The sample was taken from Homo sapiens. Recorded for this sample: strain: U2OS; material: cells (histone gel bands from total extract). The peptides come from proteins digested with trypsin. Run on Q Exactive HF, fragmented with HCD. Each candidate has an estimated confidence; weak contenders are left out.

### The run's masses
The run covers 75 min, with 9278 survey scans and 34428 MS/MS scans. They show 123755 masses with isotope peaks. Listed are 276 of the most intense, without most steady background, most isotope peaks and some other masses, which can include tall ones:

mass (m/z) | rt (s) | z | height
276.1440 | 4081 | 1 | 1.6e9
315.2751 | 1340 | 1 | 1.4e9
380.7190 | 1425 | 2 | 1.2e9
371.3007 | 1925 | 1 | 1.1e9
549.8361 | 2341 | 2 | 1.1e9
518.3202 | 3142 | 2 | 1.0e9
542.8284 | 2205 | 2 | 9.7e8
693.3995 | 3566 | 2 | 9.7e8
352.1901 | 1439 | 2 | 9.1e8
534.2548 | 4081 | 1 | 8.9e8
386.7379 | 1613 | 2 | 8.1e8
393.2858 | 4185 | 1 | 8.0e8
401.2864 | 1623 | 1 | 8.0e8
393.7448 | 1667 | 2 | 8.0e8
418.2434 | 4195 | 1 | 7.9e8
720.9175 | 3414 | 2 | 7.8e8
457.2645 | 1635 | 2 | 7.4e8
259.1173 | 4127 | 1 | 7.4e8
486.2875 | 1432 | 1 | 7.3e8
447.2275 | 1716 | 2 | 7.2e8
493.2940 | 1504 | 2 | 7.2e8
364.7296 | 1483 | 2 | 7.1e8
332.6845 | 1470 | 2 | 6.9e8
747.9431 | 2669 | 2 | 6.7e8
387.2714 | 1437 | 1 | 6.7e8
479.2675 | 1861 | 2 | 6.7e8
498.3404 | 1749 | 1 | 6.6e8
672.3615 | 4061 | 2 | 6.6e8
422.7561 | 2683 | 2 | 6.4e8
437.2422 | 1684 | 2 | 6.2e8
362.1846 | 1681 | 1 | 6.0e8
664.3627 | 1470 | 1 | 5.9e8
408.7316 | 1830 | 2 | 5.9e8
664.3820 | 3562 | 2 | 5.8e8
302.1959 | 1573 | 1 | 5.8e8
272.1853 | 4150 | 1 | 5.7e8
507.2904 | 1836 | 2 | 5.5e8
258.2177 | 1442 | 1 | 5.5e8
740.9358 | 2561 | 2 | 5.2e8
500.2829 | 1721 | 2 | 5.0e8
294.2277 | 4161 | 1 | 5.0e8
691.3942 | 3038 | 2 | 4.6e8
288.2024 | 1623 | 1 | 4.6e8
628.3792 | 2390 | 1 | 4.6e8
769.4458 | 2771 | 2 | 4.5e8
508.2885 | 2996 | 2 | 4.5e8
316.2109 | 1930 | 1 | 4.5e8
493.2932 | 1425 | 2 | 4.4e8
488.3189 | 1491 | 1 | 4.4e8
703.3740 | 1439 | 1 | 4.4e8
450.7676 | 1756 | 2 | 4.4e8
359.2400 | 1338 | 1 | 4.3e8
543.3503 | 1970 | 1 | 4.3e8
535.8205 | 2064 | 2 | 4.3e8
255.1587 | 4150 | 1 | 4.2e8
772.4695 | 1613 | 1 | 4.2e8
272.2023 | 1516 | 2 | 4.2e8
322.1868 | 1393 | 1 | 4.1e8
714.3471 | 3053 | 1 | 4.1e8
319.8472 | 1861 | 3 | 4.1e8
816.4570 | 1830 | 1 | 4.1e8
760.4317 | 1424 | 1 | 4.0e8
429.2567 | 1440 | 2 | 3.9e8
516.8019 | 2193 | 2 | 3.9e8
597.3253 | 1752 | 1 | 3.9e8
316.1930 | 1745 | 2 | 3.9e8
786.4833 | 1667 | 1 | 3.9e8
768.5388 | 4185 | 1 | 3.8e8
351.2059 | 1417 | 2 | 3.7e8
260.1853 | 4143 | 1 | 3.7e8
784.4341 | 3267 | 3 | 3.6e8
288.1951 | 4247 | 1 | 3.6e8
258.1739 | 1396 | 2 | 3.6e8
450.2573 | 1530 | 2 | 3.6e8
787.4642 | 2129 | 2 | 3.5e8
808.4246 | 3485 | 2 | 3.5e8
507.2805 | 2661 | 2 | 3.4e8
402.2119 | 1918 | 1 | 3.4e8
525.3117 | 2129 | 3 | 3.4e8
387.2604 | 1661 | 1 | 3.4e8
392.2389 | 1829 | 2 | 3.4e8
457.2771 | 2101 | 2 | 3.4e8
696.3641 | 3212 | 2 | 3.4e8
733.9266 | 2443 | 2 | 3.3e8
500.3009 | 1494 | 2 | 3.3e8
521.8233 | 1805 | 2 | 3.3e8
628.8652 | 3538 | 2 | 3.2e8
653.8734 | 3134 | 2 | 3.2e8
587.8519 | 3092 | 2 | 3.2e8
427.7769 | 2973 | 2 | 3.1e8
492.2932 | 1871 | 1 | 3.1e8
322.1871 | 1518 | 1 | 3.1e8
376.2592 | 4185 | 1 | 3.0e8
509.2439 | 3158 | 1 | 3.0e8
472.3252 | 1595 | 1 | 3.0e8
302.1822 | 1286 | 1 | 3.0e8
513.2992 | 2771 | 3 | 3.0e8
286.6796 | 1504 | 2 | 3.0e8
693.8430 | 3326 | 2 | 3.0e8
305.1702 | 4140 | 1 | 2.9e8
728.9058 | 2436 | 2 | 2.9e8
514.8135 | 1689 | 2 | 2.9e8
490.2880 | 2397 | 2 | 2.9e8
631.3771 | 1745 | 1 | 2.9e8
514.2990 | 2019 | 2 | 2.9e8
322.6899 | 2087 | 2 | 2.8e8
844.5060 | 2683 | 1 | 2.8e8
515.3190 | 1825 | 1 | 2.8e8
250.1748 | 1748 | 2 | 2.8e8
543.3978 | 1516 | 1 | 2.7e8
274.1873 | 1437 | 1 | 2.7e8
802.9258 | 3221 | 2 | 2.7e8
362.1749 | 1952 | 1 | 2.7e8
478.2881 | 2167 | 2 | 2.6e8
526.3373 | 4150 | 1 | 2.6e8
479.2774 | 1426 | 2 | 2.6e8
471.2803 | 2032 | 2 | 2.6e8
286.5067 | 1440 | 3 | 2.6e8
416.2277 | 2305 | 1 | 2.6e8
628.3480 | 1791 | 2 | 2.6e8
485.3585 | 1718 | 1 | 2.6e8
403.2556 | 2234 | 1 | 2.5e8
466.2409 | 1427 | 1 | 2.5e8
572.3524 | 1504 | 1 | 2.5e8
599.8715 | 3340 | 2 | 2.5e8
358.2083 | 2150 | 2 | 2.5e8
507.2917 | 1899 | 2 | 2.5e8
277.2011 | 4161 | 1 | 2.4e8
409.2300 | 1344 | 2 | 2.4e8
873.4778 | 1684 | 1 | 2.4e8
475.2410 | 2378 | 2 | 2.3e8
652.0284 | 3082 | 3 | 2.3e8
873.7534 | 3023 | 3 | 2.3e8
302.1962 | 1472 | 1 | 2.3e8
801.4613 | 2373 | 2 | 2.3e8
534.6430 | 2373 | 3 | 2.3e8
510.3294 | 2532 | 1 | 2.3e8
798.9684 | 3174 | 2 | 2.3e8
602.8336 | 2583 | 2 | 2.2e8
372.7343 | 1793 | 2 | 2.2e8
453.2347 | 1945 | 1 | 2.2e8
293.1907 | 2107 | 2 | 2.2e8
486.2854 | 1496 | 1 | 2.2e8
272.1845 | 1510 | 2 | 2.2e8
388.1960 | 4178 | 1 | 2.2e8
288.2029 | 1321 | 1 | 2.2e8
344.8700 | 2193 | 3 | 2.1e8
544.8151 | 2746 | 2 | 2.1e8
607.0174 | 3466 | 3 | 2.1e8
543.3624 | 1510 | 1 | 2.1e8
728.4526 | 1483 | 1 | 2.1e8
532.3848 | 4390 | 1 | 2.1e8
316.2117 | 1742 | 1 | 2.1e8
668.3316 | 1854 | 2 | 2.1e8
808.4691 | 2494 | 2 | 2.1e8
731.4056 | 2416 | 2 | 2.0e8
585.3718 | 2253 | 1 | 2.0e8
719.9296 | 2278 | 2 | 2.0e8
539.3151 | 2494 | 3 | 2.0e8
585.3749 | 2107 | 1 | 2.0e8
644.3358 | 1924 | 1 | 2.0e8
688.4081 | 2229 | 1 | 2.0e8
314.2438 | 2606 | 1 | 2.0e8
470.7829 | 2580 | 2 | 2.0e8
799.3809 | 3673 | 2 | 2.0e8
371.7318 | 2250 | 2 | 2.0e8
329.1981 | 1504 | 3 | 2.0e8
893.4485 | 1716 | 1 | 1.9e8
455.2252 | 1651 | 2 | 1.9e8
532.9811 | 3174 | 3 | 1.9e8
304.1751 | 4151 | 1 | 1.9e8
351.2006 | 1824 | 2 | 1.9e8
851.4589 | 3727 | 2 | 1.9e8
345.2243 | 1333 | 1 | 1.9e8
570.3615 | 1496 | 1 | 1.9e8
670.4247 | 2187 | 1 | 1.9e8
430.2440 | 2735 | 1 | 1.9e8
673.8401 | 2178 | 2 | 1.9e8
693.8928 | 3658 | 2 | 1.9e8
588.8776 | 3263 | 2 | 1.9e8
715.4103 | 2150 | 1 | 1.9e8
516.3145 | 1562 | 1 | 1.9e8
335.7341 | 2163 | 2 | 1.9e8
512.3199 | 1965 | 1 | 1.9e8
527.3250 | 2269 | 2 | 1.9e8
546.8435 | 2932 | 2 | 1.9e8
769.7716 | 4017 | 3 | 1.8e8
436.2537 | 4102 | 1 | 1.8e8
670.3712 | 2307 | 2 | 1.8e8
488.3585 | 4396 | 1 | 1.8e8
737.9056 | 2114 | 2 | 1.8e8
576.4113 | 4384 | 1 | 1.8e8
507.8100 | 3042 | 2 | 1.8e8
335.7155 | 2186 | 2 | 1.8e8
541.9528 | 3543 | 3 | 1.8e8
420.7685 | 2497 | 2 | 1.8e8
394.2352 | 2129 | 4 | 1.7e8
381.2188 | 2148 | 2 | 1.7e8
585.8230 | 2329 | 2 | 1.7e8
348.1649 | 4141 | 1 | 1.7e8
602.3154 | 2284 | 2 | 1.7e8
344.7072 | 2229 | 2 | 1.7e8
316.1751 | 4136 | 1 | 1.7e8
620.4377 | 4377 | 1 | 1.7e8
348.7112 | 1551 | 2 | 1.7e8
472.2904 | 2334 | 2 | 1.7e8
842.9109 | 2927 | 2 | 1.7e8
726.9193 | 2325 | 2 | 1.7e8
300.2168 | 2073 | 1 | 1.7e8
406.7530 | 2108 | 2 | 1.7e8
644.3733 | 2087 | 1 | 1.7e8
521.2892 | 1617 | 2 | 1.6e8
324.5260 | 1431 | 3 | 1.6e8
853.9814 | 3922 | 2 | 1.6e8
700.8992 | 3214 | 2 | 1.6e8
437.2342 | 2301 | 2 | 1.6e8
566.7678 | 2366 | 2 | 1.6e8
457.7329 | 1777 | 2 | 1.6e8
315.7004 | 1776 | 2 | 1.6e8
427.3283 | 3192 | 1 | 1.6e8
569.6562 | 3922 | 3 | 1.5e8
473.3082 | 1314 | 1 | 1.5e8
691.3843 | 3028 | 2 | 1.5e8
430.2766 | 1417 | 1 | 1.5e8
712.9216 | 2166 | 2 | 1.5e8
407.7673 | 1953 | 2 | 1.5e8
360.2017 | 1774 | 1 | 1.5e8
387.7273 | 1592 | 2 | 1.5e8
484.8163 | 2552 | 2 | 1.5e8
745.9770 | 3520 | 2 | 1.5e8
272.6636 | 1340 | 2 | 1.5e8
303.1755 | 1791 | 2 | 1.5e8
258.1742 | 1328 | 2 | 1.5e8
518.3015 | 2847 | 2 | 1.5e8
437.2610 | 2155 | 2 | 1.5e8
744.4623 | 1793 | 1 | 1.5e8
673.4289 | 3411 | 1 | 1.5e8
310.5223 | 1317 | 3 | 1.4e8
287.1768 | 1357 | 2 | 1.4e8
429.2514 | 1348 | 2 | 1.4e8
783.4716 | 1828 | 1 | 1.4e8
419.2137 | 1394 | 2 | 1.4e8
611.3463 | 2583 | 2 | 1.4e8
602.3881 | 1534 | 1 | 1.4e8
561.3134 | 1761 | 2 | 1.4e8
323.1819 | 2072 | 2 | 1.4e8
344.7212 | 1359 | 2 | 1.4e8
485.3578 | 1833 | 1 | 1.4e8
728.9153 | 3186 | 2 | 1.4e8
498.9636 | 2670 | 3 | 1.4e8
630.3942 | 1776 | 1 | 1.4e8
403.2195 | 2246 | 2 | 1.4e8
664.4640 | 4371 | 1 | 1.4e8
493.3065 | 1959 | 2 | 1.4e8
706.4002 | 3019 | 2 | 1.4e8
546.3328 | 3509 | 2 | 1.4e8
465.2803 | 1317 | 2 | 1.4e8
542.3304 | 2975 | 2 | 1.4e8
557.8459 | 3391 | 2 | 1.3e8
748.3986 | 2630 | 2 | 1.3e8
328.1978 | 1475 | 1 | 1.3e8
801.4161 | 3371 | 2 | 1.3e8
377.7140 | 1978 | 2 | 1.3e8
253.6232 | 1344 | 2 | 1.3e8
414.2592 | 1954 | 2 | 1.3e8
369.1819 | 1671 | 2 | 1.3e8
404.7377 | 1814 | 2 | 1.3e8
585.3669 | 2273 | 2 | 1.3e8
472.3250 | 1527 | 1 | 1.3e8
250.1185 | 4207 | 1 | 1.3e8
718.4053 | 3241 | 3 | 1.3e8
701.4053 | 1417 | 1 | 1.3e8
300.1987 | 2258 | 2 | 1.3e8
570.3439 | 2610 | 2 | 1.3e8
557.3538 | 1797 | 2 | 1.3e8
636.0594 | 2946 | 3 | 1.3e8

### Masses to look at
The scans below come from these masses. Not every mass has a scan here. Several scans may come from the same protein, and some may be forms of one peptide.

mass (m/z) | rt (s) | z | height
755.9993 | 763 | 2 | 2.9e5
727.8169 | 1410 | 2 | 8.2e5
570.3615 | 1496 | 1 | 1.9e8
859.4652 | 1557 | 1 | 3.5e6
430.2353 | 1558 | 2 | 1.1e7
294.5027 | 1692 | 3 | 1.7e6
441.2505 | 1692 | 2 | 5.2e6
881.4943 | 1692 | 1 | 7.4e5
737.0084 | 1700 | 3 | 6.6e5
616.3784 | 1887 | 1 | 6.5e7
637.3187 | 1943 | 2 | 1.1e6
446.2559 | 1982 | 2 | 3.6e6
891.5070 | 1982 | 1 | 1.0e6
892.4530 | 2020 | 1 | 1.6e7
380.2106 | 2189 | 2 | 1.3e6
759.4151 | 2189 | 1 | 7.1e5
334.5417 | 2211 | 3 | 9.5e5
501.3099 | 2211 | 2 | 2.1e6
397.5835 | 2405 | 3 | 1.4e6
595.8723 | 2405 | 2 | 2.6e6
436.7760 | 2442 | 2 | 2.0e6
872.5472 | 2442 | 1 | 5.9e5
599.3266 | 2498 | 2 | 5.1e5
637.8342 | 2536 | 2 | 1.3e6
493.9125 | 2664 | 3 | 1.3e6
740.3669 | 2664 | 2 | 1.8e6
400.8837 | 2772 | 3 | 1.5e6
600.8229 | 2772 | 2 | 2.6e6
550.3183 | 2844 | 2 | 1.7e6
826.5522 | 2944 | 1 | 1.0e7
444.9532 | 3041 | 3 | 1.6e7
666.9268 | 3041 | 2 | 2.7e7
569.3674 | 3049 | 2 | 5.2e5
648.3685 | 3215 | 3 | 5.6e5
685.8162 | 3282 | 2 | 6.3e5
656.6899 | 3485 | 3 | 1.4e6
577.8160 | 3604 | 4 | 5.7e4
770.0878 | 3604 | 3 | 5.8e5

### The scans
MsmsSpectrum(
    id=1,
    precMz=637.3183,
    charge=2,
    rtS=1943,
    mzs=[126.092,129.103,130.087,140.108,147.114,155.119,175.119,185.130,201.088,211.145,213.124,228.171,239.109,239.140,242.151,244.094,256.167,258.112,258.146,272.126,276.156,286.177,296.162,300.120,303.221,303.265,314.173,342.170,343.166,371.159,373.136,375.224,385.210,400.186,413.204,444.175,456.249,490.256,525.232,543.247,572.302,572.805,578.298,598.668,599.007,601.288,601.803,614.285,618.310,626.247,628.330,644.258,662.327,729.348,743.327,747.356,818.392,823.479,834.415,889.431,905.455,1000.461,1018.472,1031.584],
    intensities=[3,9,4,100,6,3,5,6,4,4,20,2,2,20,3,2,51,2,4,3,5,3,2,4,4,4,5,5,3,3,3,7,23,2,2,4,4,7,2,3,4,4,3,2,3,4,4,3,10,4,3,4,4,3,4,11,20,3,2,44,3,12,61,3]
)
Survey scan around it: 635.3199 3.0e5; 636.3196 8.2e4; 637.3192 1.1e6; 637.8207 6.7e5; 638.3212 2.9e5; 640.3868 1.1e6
Match: AK(+56.03)EAAEQDVEK (fairly confident)
Identified fragments:
y(1)	147.114
y(2)	276.156
y(3)	375.224
y(4)	490.256
y(5)	618.310
y(6)	747.356
y(7)	818.392
y(8)	889.431
y(9)	1018.472
y(10)++	601.803
b(2)	256.167
b(3)	385.210
b(4)	456.249
y(1)-H2O	129.103
y(1)-NH3	130.087
y(2)-H2O	258.146
y(5)-NH3	601.288
y(6)-H2O	729.348
y(9)-H2O	1000.461
b(2)-NH3	239.140
a(2)	228.171
int. EA	201.088
int. QD	244.094
int. EQ	258.112
int. EAA	272.126
int. K(+56.03)E-CO	286.177
int. K(+56.03)E-H2O	296.162
int. K(+56.03)E	314.173
int. EQD	373.136
int. AAEQ	400.186
int. AEQD	444.175

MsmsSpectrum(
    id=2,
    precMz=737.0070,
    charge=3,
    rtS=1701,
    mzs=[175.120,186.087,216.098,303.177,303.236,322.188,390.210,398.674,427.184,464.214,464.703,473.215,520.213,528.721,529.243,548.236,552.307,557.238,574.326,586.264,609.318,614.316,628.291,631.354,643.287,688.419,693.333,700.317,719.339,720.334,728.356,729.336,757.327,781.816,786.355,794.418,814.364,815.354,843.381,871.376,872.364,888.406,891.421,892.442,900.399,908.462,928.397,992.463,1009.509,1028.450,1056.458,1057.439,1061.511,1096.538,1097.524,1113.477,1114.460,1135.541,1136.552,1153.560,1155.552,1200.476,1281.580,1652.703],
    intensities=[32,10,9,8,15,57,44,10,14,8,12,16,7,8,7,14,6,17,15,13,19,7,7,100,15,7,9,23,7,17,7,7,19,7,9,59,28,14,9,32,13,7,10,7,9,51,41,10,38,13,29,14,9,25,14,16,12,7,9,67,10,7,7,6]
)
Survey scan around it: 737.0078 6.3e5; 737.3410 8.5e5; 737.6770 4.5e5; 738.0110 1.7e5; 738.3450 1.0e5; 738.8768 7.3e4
Match: GNRGSGGGGGGGGQGSTNYGK(+56.03)SQR (fairly confident)
Identified fragments:
y(1)	175.120
y(2)	303.177
y(3)	390.210
y(4)	574.326
y(5)	631.354
y(6)	794.418
y(7)	908.462
y(8)	1009.509
y(9)	1096.538
y(10)	1153.560
b(6)	529.243
b(7)	586.264
b(8)	643.287
b(9)	700.317
b(10)	757.327
b(11)	814.364
b(12)	871.376
b(13)	928.397
b(13)++	464.703
b(14)	1056.458
b(14)++	528.721
b(15)	1113.477
b(15)++	557.238
y(5)-NH3	614.316
y(7)-NH3	891.421
y(8)-NH3	992.463
y(10)-H2O	1135.541
y(10)-NH3	1136.552
b(11)-H2O++	398.674
b(12)-H2O++	427.184
b(14)-NH3++	520.213
b(15)-H2O++	548.236
a(10)	729.336
a(11)	786.355
a(12)	843.381
a(13)	900.399
int. GQ	186.087
int. TN	216.098

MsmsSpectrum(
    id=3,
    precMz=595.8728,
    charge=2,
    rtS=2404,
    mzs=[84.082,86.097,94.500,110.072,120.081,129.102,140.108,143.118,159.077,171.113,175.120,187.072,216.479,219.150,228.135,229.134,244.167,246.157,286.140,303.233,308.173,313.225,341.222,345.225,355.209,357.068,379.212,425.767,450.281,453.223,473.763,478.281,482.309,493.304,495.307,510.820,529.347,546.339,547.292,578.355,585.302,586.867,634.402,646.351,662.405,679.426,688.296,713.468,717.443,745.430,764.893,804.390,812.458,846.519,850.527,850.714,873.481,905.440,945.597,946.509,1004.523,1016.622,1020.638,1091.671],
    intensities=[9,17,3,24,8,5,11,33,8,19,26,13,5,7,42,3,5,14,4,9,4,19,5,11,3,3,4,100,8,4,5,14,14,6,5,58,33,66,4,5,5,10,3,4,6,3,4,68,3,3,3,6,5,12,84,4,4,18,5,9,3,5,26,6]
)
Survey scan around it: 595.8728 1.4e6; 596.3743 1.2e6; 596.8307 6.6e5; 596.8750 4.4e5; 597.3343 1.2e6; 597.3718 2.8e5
Match: VAGIHK(+56.03)K(+56.03)VAR (fairly confident)
Identified fragments:
y(1)	175.120
y(2)	246.157
y(3)	345.225
y(4)	529.347
y(5)	713.468
y(6)	850.527
y(6)++	425.767
y(7)++	482.309
y(8)	1020.638
y(8)++	510.820
y(9)	1091.671
y(9)++	546.339
b(2)	171.113
b(3)	228.135
b(4)	341.222
b(5)	478.281
b(6)	662.405
b(7)	846.519
b(8)	945.597
b(9)	1016.622
a(2)	143.118
a(4)	313.225
a(5)	450.281
a(6)	634.402
precursor-H2O++	586.867
int. GIH	308.173
int. AGIH	379.212
Imm-L/I	86.097
Imm-H	110.072

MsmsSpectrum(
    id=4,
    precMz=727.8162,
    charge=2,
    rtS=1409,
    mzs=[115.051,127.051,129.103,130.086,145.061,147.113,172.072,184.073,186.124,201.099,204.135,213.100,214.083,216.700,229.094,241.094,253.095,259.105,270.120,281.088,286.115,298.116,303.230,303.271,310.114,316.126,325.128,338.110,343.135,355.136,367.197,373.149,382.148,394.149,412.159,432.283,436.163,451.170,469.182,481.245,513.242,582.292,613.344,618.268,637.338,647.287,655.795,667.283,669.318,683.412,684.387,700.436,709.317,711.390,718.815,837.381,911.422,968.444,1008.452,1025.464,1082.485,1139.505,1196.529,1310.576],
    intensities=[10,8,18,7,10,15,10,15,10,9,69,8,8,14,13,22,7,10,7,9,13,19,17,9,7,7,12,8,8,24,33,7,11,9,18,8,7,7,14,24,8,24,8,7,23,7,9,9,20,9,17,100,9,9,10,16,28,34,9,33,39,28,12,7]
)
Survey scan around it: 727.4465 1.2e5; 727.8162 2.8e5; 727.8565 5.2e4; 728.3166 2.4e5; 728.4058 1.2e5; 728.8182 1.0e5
Match: GSGGGGGGGGQGSTNYGK (confident)
Identified fragments:
y(1)	147.113
y(2)	204.135
y(3)	367.197
y(4)	481.245
y(5)	582.292
y(6)	669.318
y(9)	911.422
y(10)	968.444
y(11)	1025.464
y(11)++	513.242
y(12)	1082.485
y(13)	1139.505
y(14)	1196.529
y(16)	1310.576
y(16)++	655.795
b(2)	145.061
b(4)	259.105
b(5)	316.126
b(6)	373.149
y(1)-H2O	129.103
y(1)-NH3	130.086
y(2)-H2O	186.124
y(7)-NH3	709.317
y(8)-NH3	837.381
y(11)-NH3	1008.452
y(15)-H2O++	618.268
y(16)-NH3++	647.287
b(2)-H2O	127.051
b(3)-H2O	184.073
b(4)-H2O	241.094
b(5)-H2O	298.116
b(6)-H2O	355.136
b(7)-H2O	412.159
b(8)-H2O	469.182
precursor-H2O++	718.815
int. GG	115.051
int. GGG	172.072
int. GGGG	229.094

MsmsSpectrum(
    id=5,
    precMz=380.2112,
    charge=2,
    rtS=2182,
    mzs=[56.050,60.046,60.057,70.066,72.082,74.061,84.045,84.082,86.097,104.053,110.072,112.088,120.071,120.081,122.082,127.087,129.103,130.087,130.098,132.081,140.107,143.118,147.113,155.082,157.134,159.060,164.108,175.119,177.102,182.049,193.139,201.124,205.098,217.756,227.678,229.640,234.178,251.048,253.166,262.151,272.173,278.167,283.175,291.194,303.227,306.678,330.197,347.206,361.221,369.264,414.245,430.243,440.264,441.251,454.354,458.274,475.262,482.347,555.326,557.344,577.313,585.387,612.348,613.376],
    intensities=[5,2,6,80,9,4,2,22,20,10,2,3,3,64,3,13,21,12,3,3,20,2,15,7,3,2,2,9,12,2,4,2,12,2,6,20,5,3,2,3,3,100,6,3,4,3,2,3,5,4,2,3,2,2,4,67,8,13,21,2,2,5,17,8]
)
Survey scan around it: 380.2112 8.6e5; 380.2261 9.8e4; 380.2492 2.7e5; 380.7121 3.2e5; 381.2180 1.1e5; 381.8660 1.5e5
Match: FGPPVSR (confident)
Identified fragments:
y(1)	175.119
y(2)	262.151
y(3)	361.221
y(4)	458.274
y(4)++	229.640
y(5)	555.326
y(5)++	278.167
y(6)	612.348
y(6)++	306.678
b(2)	205.098
y(4)-H2O	440.264
y(4)-NH3	441.251
a(2)	177.102
int. GP-CO	127.087
int. GP	155.082
Imm-S	60.046
Imm-P	70.066
Imm-V	72.082
Imm-R-NH3	112.088
Imm-F	120.081

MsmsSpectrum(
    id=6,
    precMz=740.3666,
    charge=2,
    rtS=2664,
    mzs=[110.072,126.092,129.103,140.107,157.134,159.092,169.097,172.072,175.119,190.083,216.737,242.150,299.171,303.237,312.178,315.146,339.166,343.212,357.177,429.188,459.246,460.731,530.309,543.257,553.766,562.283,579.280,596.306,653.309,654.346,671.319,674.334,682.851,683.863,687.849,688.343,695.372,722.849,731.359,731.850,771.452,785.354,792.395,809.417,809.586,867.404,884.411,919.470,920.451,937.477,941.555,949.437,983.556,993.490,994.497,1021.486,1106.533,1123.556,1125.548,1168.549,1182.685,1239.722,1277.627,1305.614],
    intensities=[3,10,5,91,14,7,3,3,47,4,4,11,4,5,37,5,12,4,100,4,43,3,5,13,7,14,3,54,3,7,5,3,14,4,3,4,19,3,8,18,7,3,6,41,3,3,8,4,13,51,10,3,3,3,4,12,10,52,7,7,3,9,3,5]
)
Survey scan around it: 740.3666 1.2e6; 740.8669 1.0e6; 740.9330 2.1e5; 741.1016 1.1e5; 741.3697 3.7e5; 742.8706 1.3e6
Match: DGK(+56.03)WQNVHFHR (fairly confident)
Identified fragments:
y(1)	175.119
y(2)	312.178
y(3)	459.246
y(4)	596.306
y(5)	695.372
y(6)	809.417
y(7)	937.477
y(8)	1123.556
y(8)++	562.283
y(9)++	654.346
y(10)++	682.851
b(3)	357.177
b(4)	543.257
b(5)	671.319
b(6)	785.354
b(8)	1021.486
b(9)	1168.549
b(10)	1305.614
b(10)++	653.309
y(4)-NH3	579.280
y(6)-NH3	792.395
y(7)-NH3	920.451
y(7)-NH3++	460.731
y(8)-NH3	1106.533
y(8)-NH3++	553.766
y(10)-NH3++	674.334
b(3)-H2O	339.166
b(7)-NH3	867.404
a(8)	993.490
precursor-H2O++	731.359
precursor-NH3++	731.850
int. GK(+56.03)	242.150
int. WQ	315.146
int. WQN	429.188
Imm-H	110.072
Imm-W	159.092

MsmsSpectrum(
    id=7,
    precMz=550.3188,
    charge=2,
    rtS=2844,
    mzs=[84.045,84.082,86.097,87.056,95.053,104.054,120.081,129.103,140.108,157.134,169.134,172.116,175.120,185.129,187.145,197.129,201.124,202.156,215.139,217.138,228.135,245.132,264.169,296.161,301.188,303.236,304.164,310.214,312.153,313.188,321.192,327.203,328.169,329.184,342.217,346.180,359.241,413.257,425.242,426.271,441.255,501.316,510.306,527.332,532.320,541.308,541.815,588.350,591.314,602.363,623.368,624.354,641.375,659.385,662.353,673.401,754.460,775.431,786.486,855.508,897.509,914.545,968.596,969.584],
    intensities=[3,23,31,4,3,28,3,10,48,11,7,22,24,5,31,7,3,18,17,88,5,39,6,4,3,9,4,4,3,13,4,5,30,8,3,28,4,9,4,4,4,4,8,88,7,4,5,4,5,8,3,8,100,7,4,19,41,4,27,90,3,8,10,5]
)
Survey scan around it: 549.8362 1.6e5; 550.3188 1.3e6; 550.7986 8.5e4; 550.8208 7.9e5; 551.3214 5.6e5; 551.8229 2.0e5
Match: MLTINPAK(+56.03)R (fairly confident)
Identified fragments:
y(1)	175.120
y(2)	359.241
y(4)	527.332
y(4)++	264.169
y(5)	641.375
y(5)++	321.192
y(6)	754.460
y(7)	855.508
y(8)	968.596
b(2)	245.132
b(3)	346.180
y(2)-NH3	342.217
y(3)-NH3	413.257
y(4)-NH3	510.306
y(5)-NH3	624.354
b(3)-H2O	328.169
b(4)-H2O	441.255
a(2)	217.138
int. LT-CO	187.145
int. LT-H2O	197.129
int. LT	215.139
int. IN	228.135
int. TIN	329.184
Imm-L/I	86.097
Imm-N	87.056
Imm-M	104.054

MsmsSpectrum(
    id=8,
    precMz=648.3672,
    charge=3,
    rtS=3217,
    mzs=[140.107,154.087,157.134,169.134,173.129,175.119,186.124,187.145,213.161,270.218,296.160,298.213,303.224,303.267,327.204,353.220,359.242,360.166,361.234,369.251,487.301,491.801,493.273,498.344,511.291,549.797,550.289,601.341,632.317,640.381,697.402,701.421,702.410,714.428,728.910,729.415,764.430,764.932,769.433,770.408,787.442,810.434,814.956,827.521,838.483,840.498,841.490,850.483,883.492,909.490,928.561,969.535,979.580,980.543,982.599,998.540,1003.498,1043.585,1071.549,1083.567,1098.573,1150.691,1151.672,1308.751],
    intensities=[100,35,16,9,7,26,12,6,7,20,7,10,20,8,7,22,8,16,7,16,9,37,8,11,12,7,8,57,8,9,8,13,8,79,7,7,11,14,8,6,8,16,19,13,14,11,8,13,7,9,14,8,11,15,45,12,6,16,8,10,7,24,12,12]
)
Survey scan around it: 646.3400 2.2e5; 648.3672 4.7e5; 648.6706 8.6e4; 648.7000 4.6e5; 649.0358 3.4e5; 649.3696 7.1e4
Match: QTGKTSIAIDTIINQK(+56.03)R (fairly confident)
Identified fragments:
y(1)	175.119
y(2)	359.242
y(3)	487.301
y(4)	601.341
y(5)	714.428
y(6)	827.521
y(7)	928.561
y(8)	1043.585
y(13)++	764.932
b(8)	787.442
b(14)++	728.910
y(5)-NH3	697.402
b(8)-H2O	769.433
b(8)-NH3	770.408
b(9)-NH3	883.492
b(11)-H2O	1098.573
b(11)-H2O++	549.797
b(11)-NH3++	550.289
int. IAI	298.213
b(14)++ isotope	729.415

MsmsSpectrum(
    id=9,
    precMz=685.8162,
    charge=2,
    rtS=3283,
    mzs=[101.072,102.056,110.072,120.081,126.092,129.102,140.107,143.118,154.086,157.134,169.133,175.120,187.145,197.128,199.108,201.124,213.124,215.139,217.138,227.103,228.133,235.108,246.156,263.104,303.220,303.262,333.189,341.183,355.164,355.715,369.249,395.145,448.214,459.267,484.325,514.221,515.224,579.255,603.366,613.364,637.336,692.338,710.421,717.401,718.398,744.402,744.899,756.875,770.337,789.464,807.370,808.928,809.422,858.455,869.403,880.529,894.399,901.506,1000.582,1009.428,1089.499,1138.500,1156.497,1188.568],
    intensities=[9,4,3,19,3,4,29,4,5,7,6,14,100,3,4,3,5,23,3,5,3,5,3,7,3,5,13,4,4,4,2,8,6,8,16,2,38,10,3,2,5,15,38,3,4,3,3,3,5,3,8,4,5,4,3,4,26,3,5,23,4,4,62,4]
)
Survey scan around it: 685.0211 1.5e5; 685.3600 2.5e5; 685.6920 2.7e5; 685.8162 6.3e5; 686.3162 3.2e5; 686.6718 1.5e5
Match: TIFDSDLMDSAR (confident)
Identified fragments:
y(1)	175.120
y(2)	246.156
y(3)	333.189
y(4)	448.214
y(5)	579.255
y(6)	692.338
y(7)	807.370
y(8)	894.399
y(9)	1009.428
y(10)	1156.497
b(2)	215.139
b(2)-H2O	197.128
a(2)	187.145
int. FD-CO	235.108
int. FD	263.104
Imm-F	120.081

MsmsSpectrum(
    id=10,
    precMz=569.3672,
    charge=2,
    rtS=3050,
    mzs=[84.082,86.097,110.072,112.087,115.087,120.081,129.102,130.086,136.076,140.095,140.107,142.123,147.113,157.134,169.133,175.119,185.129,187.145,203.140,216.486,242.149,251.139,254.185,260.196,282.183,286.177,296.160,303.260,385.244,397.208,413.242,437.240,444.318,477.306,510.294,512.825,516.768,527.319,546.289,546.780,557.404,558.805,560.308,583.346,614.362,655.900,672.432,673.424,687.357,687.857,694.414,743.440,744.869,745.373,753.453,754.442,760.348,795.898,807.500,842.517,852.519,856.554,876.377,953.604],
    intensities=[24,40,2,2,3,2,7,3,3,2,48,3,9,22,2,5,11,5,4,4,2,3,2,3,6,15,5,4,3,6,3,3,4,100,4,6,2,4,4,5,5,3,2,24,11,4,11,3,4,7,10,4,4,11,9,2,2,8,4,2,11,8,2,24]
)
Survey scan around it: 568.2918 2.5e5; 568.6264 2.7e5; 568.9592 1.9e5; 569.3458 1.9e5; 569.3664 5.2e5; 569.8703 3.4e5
Match: LAPK(+56.03)DIK(+56.03)IK (fairly confident)
Identified fragments:
y(1)	147.113
y(2)	260.196
y(3)	444.318
y(4)	557.404
y(5)	672.432
y(6)	856.554
y(7)	953.604
y(7)++	477.306
y(8)++	512.825
b(2)	185.129
b(3)	282.183
b(6)	694.414
y(1)-H2O	129.102
y(1)-NH3	130.086
a(2)	157.134
a(3)	254.185
int. PK(+56.03)D	397.208
int. K(+56.03)DI	413.242
int. PK(+56.03)DI	510.294
int. PK(+56.03)DIK(+56.03)I	807.500
Imm-K-NH3	84.082
Imm-L/I	86.097

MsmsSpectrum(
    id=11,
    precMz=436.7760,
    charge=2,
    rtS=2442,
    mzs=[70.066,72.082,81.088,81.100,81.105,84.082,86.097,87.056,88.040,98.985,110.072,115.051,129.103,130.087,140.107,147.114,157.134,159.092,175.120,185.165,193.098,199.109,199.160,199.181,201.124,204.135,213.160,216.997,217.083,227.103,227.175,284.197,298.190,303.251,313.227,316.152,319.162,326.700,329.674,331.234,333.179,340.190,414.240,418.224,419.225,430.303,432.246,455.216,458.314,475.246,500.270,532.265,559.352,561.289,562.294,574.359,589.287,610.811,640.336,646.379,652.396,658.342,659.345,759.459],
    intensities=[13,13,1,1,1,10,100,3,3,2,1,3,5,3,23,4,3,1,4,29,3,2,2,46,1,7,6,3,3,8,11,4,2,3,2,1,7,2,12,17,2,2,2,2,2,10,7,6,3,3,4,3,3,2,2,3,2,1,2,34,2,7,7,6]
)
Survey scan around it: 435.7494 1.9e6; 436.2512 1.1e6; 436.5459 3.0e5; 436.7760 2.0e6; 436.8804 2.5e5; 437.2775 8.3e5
Match: LLSEVK(+56.03)K (fairly confident)
Identified fragments:
y(1)	147.114
y(2)	331.234
y(3)	430.303
y(4)	559.352
y(5)	646.379
y(6)	759.459
b(2)	227.175
y(1)-H2O	129.103
y(1)-NH3	130.087
y(2)-H2O	313.227
a(2)	199.181
int. LS	201.124
int. SE	217.083
int. VK(+56.03)	284.197
int. SEV	316.152
int. SEVK(+56.03)	500.270
Imm-V	72.082
Imm-K-NH3	84.082
Imm-L/I	86.097

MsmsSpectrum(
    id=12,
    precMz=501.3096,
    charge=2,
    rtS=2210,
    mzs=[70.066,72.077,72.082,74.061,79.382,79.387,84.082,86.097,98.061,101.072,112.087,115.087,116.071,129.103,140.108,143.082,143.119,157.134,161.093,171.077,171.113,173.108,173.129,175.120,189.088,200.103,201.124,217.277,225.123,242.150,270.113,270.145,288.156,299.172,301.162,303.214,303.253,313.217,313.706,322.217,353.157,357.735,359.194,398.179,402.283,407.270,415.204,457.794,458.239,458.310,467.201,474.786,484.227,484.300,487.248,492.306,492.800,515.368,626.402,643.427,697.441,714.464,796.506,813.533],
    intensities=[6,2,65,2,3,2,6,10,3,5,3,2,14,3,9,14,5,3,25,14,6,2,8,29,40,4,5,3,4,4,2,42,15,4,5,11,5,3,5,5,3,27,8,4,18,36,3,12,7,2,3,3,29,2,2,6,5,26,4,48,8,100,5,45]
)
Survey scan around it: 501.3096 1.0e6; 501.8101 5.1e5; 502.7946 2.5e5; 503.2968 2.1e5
Match: STVAQLVKR (confident)
Identified fragments:
y(1)	175.120
y(2)	303.214
y(3)	402.283
y(4)	515.368
y(5)	643.427
y(5)++	322.217
y(6)	714.464
y(6)++	357.735
y(7)	813.533
y(7)++	407.270
y(8)++	457.794
b(2)	189.088
b(3)	288.156
b(4)	359.194
b(5)	487.248
y(5)-NH3	626.402
y(5)-NH3++	313.706
y(6)-NH3	697.441
y(7)-NH3	796.506
b(2)-H2O	171.077
b(3)-H2O	270.145
a(2)	161.093
precursor-H2O++	492.306
precursor-NH3++	492.800
int. VA-CO	143.119
int. VA	171.113
int. TV-CO	173.129
int. AQ	200.103
int. TV	201.124
int. QL	242.150
int. VAQ	299.172
Imm-V	72.082
Imm-T	74.061
Imm-K-NH3	84.082
Imm-L/I	86.097
Imm-Q	101.072
Imm-R-NH3	112.087

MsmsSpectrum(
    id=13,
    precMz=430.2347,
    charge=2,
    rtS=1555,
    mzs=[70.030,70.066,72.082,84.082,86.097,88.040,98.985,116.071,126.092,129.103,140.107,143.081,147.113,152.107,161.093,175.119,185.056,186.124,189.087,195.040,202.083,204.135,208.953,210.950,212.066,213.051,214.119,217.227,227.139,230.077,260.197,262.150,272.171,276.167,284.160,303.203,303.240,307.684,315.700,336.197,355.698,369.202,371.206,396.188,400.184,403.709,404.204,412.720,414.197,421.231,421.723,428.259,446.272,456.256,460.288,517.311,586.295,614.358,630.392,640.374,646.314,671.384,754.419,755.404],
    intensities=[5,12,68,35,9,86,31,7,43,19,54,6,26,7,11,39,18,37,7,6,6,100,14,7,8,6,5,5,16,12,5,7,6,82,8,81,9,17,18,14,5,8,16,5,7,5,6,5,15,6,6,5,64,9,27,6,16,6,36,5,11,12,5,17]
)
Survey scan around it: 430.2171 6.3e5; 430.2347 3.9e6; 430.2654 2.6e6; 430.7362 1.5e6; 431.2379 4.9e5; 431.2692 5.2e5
Match: STGPAK(+56.03)SR (fairly confident)
Identified fragments:
y(1)	175.119
y(2)	262.150
y(3)	446.272
y(4)	517.311
y(5)	614.358
y(5)++	307.684
y(6)	671.384
y(6)++	336.197
b(2)	189.087
b(5)	414.197
y(3)-H2O	428.259
y(7)-H2O	754.419
y(7)-NH3	755.404
b(5)-H2O	396.188
a(2)	161.093
precursor-H2O++	421.231
precursor-NH3++	421.723
Imm-P	70.066

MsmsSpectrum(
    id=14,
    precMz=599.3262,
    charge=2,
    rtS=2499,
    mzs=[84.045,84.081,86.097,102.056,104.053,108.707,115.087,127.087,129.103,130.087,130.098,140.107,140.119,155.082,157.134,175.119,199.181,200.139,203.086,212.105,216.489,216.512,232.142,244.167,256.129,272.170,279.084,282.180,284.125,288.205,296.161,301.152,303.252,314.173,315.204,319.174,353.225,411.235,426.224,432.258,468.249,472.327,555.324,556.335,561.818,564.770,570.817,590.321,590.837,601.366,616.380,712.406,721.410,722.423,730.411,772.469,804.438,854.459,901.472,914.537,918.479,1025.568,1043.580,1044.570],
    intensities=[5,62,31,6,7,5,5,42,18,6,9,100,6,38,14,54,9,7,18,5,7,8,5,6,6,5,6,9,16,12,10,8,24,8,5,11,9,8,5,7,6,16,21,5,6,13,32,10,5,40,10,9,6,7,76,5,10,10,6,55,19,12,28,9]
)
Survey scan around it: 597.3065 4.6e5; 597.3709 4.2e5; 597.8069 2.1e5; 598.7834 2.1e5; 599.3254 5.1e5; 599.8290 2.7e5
Match: GPEK(+56.03)EEK(+56.03)LR (fairly confident)
Identified fragments:
y(1)	175.119
y(2)	288.205
y(3)	472.327
y(4)	601.366
y(5)	730.411
y(6)	914.537
y(7)	1043.580
y(8)++	570.817
b(2)	155.082
b(3)	284.125
b(4)	468.249
y(5)-H2O	712.406
y(7)-H2O	1025.568
y(8)-H2O++	561.818
a(2)	127.087
a(3)	256.129
precursor-H2O++	590.321
int. EK(+56.03)-H2O	296.161
int. EK(+56.03)	314.173
Imm-E-H2O	84.045
Imm-L/I	86.097
Imm-E	102.056

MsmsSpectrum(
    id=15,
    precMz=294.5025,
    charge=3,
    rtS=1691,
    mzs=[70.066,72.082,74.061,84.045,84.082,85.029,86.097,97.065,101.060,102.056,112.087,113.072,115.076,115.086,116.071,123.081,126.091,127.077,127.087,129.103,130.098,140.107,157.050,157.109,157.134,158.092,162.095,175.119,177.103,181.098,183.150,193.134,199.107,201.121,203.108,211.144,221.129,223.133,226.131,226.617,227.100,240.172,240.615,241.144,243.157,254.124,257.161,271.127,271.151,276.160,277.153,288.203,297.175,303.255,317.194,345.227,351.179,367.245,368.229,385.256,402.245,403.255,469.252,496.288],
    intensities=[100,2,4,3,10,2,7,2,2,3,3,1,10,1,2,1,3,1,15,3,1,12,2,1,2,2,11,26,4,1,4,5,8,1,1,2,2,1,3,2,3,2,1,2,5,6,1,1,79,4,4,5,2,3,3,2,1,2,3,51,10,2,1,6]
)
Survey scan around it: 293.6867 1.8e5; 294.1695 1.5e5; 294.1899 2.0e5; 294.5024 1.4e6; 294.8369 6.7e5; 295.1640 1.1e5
Match: RNPEPLR (fairly confident)
Identified fragments:
y(1)	175.119
y(2)	288.203
y(3)	385.256
y(3)++	193.134
b(2)	271.151
y(1)-H2O	157.109
y(1)-NH3	158.092
y(3)-H2O	367.245
y(3)-NH3	368.229
y(4)-H2O	496.288
y(5)-H2O++	297.175
b(2)-NH3	254.124
b(3)-NH3	351.179
b(4)-NH3++	240.615
a(2)	243.157
int. PL-CO	183.150
int. PL	211.144
Imm-P	70.066
Imm-E-H2O	84.045
Imm-L/I	86.097
Imm-E	102.056
Imm-R-NH3	112.087

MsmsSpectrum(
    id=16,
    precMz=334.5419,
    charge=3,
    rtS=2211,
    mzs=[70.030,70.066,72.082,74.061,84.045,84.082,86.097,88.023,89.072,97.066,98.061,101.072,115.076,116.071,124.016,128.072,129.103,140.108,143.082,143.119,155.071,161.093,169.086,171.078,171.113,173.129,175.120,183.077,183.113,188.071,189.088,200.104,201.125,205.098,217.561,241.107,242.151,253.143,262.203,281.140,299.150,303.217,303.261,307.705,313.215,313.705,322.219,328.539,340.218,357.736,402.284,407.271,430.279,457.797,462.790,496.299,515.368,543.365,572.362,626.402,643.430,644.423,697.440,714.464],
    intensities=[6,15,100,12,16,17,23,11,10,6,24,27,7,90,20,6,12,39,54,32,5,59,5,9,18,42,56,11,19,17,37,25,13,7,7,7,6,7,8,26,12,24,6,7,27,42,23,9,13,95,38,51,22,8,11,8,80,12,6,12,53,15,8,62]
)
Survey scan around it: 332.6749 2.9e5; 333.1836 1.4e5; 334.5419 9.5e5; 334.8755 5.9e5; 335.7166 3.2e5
Same neutral mass as scan 12, at another charge and at about the same time. Shared peaks include that scan's y(3), y(4), y(5), y(5)++, y(6), y(6)++, y(7)++ and y(8)++.
Match: STVAQLVKR (confident)
Identified fragments:
y(1)	175.120
y(2)	303.217
y(3)	402.284
y(4)	515.368
y(5)	643.430
y(5)++	322.219
y(6)	714.464
y(6)++	357.736
y(7)++	407.271
y(8)++	457.797
b(2)	189.088
y(5)-NH3	626.402
y(5)-NH3++	313.705
y(6)-NH3	697.440
b(2)-H2O	171.078
a(2)	161.093
precursor-H2O+++	328.539
int. VA-CO	143.119
int. VA	171.113
int. TV-CO	173.129
int. TV-H2O	183.113
int. AQ	200.104
int. TV	201.125
int. QL	242.151
Imm-V	72.082
Imm-T	74.061
Imm-Q-NH3	84.045
Imm-K-NH3	84.082
Imm-L/I	86.097
Imm-Q	101.072

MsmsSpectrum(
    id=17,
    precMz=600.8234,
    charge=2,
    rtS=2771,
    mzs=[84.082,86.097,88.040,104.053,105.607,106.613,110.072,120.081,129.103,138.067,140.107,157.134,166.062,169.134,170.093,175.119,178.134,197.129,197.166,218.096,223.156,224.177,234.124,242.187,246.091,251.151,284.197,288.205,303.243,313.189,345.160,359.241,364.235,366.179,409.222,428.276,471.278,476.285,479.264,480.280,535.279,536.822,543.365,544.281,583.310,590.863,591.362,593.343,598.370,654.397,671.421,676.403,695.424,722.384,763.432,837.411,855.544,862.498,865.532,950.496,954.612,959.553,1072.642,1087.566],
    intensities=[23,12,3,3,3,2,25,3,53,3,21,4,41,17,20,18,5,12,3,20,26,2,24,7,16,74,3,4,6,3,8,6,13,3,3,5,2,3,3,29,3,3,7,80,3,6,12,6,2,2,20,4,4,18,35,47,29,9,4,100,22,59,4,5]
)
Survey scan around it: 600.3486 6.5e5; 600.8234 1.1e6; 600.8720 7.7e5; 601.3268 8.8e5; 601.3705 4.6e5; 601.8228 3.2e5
Match: IHLDEK(+56.03)SFR (fairly confident)
Identified fragments:
y(1)	175.119
y(3)	409.222
y(4)	593.343
y(5)	722.384
y(6)	837.411
y(7)	950.496
y(8)++	544.281
b(2)	251.151
b(3)	364.235
b(4)	479.264
y(8)-H2O++	535.279
a(2)	223.156
int. HLD	366.179
Imm-L/I	86.097
Imm-D	88.040
Imm-H	110.072
Imm-F	120.081

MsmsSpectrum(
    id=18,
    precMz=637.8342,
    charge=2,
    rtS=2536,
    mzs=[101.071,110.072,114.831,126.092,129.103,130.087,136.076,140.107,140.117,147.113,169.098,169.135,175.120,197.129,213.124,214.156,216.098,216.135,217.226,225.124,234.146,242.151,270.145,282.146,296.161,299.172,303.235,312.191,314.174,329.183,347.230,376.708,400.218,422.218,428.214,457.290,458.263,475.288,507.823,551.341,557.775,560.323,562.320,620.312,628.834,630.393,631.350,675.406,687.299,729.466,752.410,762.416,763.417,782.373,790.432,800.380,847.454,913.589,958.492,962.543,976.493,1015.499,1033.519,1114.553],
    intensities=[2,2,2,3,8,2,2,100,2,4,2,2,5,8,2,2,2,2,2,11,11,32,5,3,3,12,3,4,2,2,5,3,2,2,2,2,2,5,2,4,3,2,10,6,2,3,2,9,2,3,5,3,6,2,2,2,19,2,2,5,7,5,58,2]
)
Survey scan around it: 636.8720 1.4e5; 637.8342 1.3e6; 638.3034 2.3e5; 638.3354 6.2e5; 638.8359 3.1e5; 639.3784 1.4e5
Match: GK(+56.03)GEGDLSQLSK (fairly confident)
Identified fragments:
y(1)	147.113
y(2)	234.146
y(3)	347.230
y(4)	475.288
y(5)	562.320
y(6)	675.406
y(7)	790.432
y(8)	847.454
y(9)	976.493
y(10)	1033.519
b(2)	242.151
b(3)	299.172
b(4)	428.214
b(8)	800.380
y(1)-H2O	129.103
y(1)-NH3	130.087
y(2)-H2O	216.135
y(4)-NH3	458.263
y(9)-H2O	958.492
y(10)-H2O	1015.499
b(2)-NH3	225.124
b(3)-NH3	282.146
b(8)-H2O	782.373
a(2)	214.156
a(4)	400.218
precursor-H2O++	628.834
int. SQ	216.098
int. LSQ	329.183
Imm-Q	101.071

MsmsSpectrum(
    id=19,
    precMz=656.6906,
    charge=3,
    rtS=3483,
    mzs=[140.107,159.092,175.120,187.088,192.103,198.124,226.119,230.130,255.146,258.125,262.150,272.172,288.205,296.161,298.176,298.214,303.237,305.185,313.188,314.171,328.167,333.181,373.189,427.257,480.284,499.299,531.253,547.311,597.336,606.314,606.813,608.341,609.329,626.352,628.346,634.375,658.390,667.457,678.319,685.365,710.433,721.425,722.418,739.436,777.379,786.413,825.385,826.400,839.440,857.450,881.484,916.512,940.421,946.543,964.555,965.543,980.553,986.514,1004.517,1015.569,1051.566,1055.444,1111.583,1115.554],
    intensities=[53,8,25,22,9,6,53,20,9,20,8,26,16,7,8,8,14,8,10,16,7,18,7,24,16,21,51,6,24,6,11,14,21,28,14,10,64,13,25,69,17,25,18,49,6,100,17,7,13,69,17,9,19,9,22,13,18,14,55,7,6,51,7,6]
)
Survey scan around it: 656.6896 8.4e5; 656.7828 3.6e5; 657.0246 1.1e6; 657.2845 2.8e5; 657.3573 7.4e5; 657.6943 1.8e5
Match: QAIK(+56.03)ELPQFATGENLPR (fairly confident)
Identified fragments:
y(1)	175.120
y(2)	272.172
y(4)	499.299
y(5)	628.346
y(6)	685.365
y(7)	786.413
y(8)	857.450
y(9)	1004.517
b(3)	313.188
b(5)	626.352
b(6)	739.436
b(8)	964.555
y(2)-NH3	255.146
y(8)-H2O	839.440
y(9)-H2O	986.514
y(10)-NH3	1115.554
y(11)-H2O++	606.314
b(3)-NH3	296.161
b(4)-NH3	480.284
b(5)-H2O	608.341
b(5)-NH3	609.329
b(6)-H2O	721.425
b(8)-H2O	946.543
b(9)-H2O++	547.311
int. PQ-CO	198.124
int. PQ	226.119
int. IK(+56.03)	298.214
int. K(+56.03)E	314.171
int. PQF	373.189
int. IK(+56.03)E	427.257

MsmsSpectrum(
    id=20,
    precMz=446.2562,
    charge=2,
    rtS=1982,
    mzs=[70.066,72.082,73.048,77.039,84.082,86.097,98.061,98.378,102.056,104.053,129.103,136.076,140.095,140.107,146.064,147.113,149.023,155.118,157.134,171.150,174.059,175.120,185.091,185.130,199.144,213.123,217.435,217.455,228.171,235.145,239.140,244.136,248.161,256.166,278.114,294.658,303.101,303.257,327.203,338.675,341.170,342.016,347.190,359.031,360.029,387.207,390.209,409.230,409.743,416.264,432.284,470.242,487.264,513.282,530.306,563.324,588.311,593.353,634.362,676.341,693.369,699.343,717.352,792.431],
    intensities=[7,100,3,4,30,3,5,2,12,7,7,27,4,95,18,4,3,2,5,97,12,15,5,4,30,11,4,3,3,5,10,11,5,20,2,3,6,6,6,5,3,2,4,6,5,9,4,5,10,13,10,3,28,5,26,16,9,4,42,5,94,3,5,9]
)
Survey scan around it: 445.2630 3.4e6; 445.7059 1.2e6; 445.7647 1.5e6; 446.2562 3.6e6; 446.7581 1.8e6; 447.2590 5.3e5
Match: VVYNGK(+56.03)R (fairly confident)
Identified fragments:
y(1)	175.120
y(3)	416.264
y(4)	530.306
y(5)	693.369
y(5)++	347.190
y(6)	792.431
b(2)	199.144
y(4)-NH3	513.282
y(5)-NH3	676.341
y(5)-NH3++	338.675
a(2)	171.150
int. YN	278.114
Imm-V	72.082
Imm-Y	136.076

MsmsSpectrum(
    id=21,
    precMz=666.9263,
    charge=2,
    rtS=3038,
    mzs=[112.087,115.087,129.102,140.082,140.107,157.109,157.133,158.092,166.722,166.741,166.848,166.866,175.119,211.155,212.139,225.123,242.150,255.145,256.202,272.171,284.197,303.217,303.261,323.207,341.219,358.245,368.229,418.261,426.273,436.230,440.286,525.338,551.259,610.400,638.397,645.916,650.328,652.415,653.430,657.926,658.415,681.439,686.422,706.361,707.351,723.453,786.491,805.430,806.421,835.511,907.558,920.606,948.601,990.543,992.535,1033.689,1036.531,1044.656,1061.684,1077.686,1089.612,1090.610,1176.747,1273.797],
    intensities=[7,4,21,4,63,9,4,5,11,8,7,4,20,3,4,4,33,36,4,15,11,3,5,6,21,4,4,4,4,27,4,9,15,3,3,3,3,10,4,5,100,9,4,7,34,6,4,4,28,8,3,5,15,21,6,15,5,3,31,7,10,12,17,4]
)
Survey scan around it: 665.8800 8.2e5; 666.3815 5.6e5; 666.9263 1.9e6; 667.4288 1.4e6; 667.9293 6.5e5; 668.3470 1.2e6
Match: RVGLK(+56.03)APGIIPR (fairly confident)
Identified fragments:
y(1)	175.119
y(2)	272.171
y(6)	652.415
y(7)	723.453
y(10)	1077.686
y(11)	1176.747
b(5)	610.400
b(6)	681.439
b(6)++	341.219
b(8)	835.511
b(8)++	418.261
b(9)	948.601
b(10)	1061.684
y(1)-H2O	157.109
y(1)-NH3	158.092
y(2)-NH3	255.145
y(3)-NH3	368.229
b(10)-NH3	1044.656
a(9)	920.606
a(10)	1033.689
precursor-H2O++	657.926
precursor-NH3++	658.415
int. GII	284.197
int. GLK(+56.03)A	426.273
Imm-R-NH3	112.087

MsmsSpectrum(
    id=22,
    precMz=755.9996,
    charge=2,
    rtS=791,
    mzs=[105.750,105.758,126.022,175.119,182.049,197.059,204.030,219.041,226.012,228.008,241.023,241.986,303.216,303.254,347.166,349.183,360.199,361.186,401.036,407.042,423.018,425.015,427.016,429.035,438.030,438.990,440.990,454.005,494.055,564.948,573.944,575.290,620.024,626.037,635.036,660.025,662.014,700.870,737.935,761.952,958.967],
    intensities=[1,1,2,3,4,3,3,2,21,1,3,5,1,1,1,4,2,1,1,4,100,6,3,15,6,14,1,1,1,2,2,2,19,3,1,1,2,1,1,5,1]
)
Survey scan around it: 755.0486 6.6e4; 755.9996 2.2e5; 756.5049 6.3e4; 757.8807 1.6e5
Match: unidentified

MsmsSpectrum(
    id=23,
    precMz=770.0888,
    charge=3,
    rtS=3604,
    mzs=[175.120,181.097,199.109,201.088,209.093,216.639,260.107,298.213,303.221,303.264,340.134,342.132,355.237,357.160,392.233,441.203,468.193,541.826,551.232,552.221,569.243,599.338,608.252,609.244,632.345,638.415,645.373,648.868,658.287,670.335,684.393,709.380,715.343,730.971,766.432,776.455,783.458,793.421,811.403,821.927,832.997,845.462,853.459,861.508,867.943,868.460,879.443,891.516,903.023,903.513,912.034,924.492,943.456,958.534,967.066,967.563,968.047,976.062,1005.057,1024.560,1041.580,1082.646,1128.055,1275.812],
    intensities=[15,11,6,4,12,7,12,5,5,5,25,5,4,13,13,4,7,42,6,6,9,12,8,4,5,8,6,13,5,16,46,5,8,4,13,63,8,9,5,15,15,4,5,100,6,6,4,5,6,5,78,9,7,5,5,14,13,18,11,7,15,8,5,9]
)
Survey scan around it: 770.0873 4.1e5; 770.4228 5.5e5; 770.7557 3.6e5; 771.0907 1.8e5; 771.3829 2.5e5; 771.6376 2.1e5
Match: EPMQTGIK(+56.03)AVDSLVPIGRGQR (fairly confident)
Identified fragments:
y(1)	175.120
y(7)	783.458
y(7)++	392.233
y(10)	1082.646
y(10)++	541.826
y(11)++	599.338
y(12)++	648.868
y(13)++	684.393
y(14)++	776.455
y(15)++	832.997
y(16)++	861.508
y(17)++	912.034
y(18)++	976.062
y(19)++	1041.580
y(7)-NH3	766.432
y(17)-H2O++	903.023
y(17)-NH3++	903.513
b(2)-H2O	209.093
b(3)-H2O	340.134
b(4)-H2O	468.193
b(5)-H2O	569.243
a(2)	199.109
int. MQ	260.107
int. IK(+56.03)	298.213
int. GIK(+56.03)	355.237
int. PMQ	357.160

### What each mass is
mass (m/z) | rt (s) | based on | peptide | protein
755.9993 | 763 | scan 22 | unassigned | -
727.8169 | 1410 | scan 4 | GSGGGGGGGGQGSTNYGK | HNRNPAB
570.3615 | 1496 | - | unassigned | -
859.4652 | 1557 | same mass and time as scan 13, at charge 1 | STGPAK(+56.03)SR | TRIM28
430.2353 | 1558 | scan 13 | STGPAK(+56.03)SR | TRIM28
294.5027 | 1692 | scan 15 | RNPEPLR | NDUFC2 (or a close relative)
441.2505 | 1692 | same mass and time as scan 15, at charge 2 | RNPEPLR | NDUFC2 (or a close relative)
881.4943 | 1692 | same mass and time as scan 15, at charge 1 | RNPEPLR | NDUFC2 (or a close relative)
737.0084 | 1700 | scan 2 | GNRGSGGGGGGGGQGSTNYGK(+56.03)SQR | HNRNPAB
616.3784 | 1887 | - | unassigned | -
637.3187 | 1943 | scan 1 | AK(+56.03)EAAEQDVEK | RPL13
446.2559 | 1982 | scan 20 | VVYNGK(+56.03)R | MCRIP1
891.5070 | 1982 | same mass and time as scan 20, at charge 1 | VVYNGK(+56.03)R | MCRIP1
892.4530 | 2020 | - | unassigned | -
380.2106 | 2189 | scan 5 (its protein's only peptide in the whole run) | FGPPVSR | LAGE3 (rests on one peptide)
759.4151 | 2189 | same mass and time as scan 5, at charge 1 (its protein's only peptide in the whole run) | FGPPVSR | LAGE3 (rests on one peptide)
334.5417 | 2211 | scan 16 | STVAQLVKR | ATP5F1A
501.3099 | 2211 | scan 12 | STVAQLVKR | ATP5F1A
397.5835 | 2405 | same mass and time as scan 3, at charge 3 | VAGIHK(+56.03)K(+56.03)VAR | RPL13
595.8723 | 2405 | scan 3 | VAGIHK(+56.03)K(+56.03)VAR | RPL13
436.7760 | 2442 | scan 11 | LLSEVK(+56.03)K | ACTR1B (or a close relative)
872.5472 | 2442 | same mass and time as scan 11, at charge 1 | LLSEVK(+56.03)K | ACTR1B (or a close relative)
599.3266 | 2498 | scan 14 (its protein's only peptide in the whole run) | GPEK(+56.03)EEK(+56.03)LR | NNMT (rests on one peptide)
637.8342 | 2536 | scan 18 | GK(+56.03)GEGDLSQLSK | CWC15
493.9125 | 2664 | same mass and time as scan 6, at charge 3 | DGK(+56.03)WQNVHFHR | CAMK2D
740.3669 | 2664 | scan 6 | DGK(+56.03)WQNVHFHR | CAMK2D
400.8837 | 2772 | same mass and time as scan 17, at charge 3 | IHLDEK(+56.03)SFR | TALDO1
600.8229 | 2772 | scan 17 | IHLDEK(+56.03)SFR | TALDO1
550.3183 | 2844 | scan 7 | MLTINPAK(+56.03)R | CAMK2D (or a close relative)
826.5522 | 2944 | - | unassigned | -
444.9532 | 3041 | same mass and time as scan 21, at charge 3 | RVGLK(+56.03)APGIIPR | ATP5F1A
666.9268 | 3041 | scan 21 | RVGLK(+56.03)APGIIPR | ATP5F1A
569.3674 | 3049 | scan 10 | LAPK(+56.03)DIK(+56.03)IK | ACTR1B
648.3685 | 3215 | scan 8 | QTGKTSIAIDTIINQK(+56.03)R | ATP5F1A
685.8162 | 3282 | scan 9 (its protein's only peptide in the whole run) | TIFDSDLMDSAR | PMEPA1 (rests on one peptide)
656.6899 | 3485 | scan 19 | QAIK(+56.03)ELPQFATGENLPR | API5
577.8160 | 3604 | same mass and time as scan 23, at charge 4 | EPMQTGIK(+56.03)AVDSLVPIGRGQR | ATP5F1A
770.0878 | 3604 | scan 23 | EPMQTGIK(+56.03)AVDSLVPIGRGQR | ATP5F1A

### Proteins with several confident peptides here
- Scans 1 and 3: 2 peptides of Large ribosomal subunit protein eL13 (RPL13, P26373). These scans cover residues 83-92 and 199-209 of its 211 residues.
- Scans 2 and 4: 2 peptides of Isoform 3 of Heterogeneous nuclear ribonucleoprotein A/B (HNRNPAB, Q99729-3). These scans cover residues 251-274 of its 285 residues.
- Scans 6 and 7: 2 peptides of Calcium/calmodulin-dependent protein kinase type II subunit delta (CAMK2D, Q13557). These scans cover residues 252-260 and 459-469 of its 499 residues. 1 of the peptides could also come from a close relative.
- Scans 8, 12, 16, 21 and 23: 4 peptides of ATP synthase F(1) complex subunit alpha, mitochondrial (ATP5F1A, P25705). These scans cover residues 171-182, 187-207, 215-231 and 254-262 of its 553 residues.
- Scans 10 and 11: 2 peptides of Beta-centractin (ACTR1B, P42025). These scans cover residues 314-329 of its 376 residues. 1 of the peptides could also come from a close relative.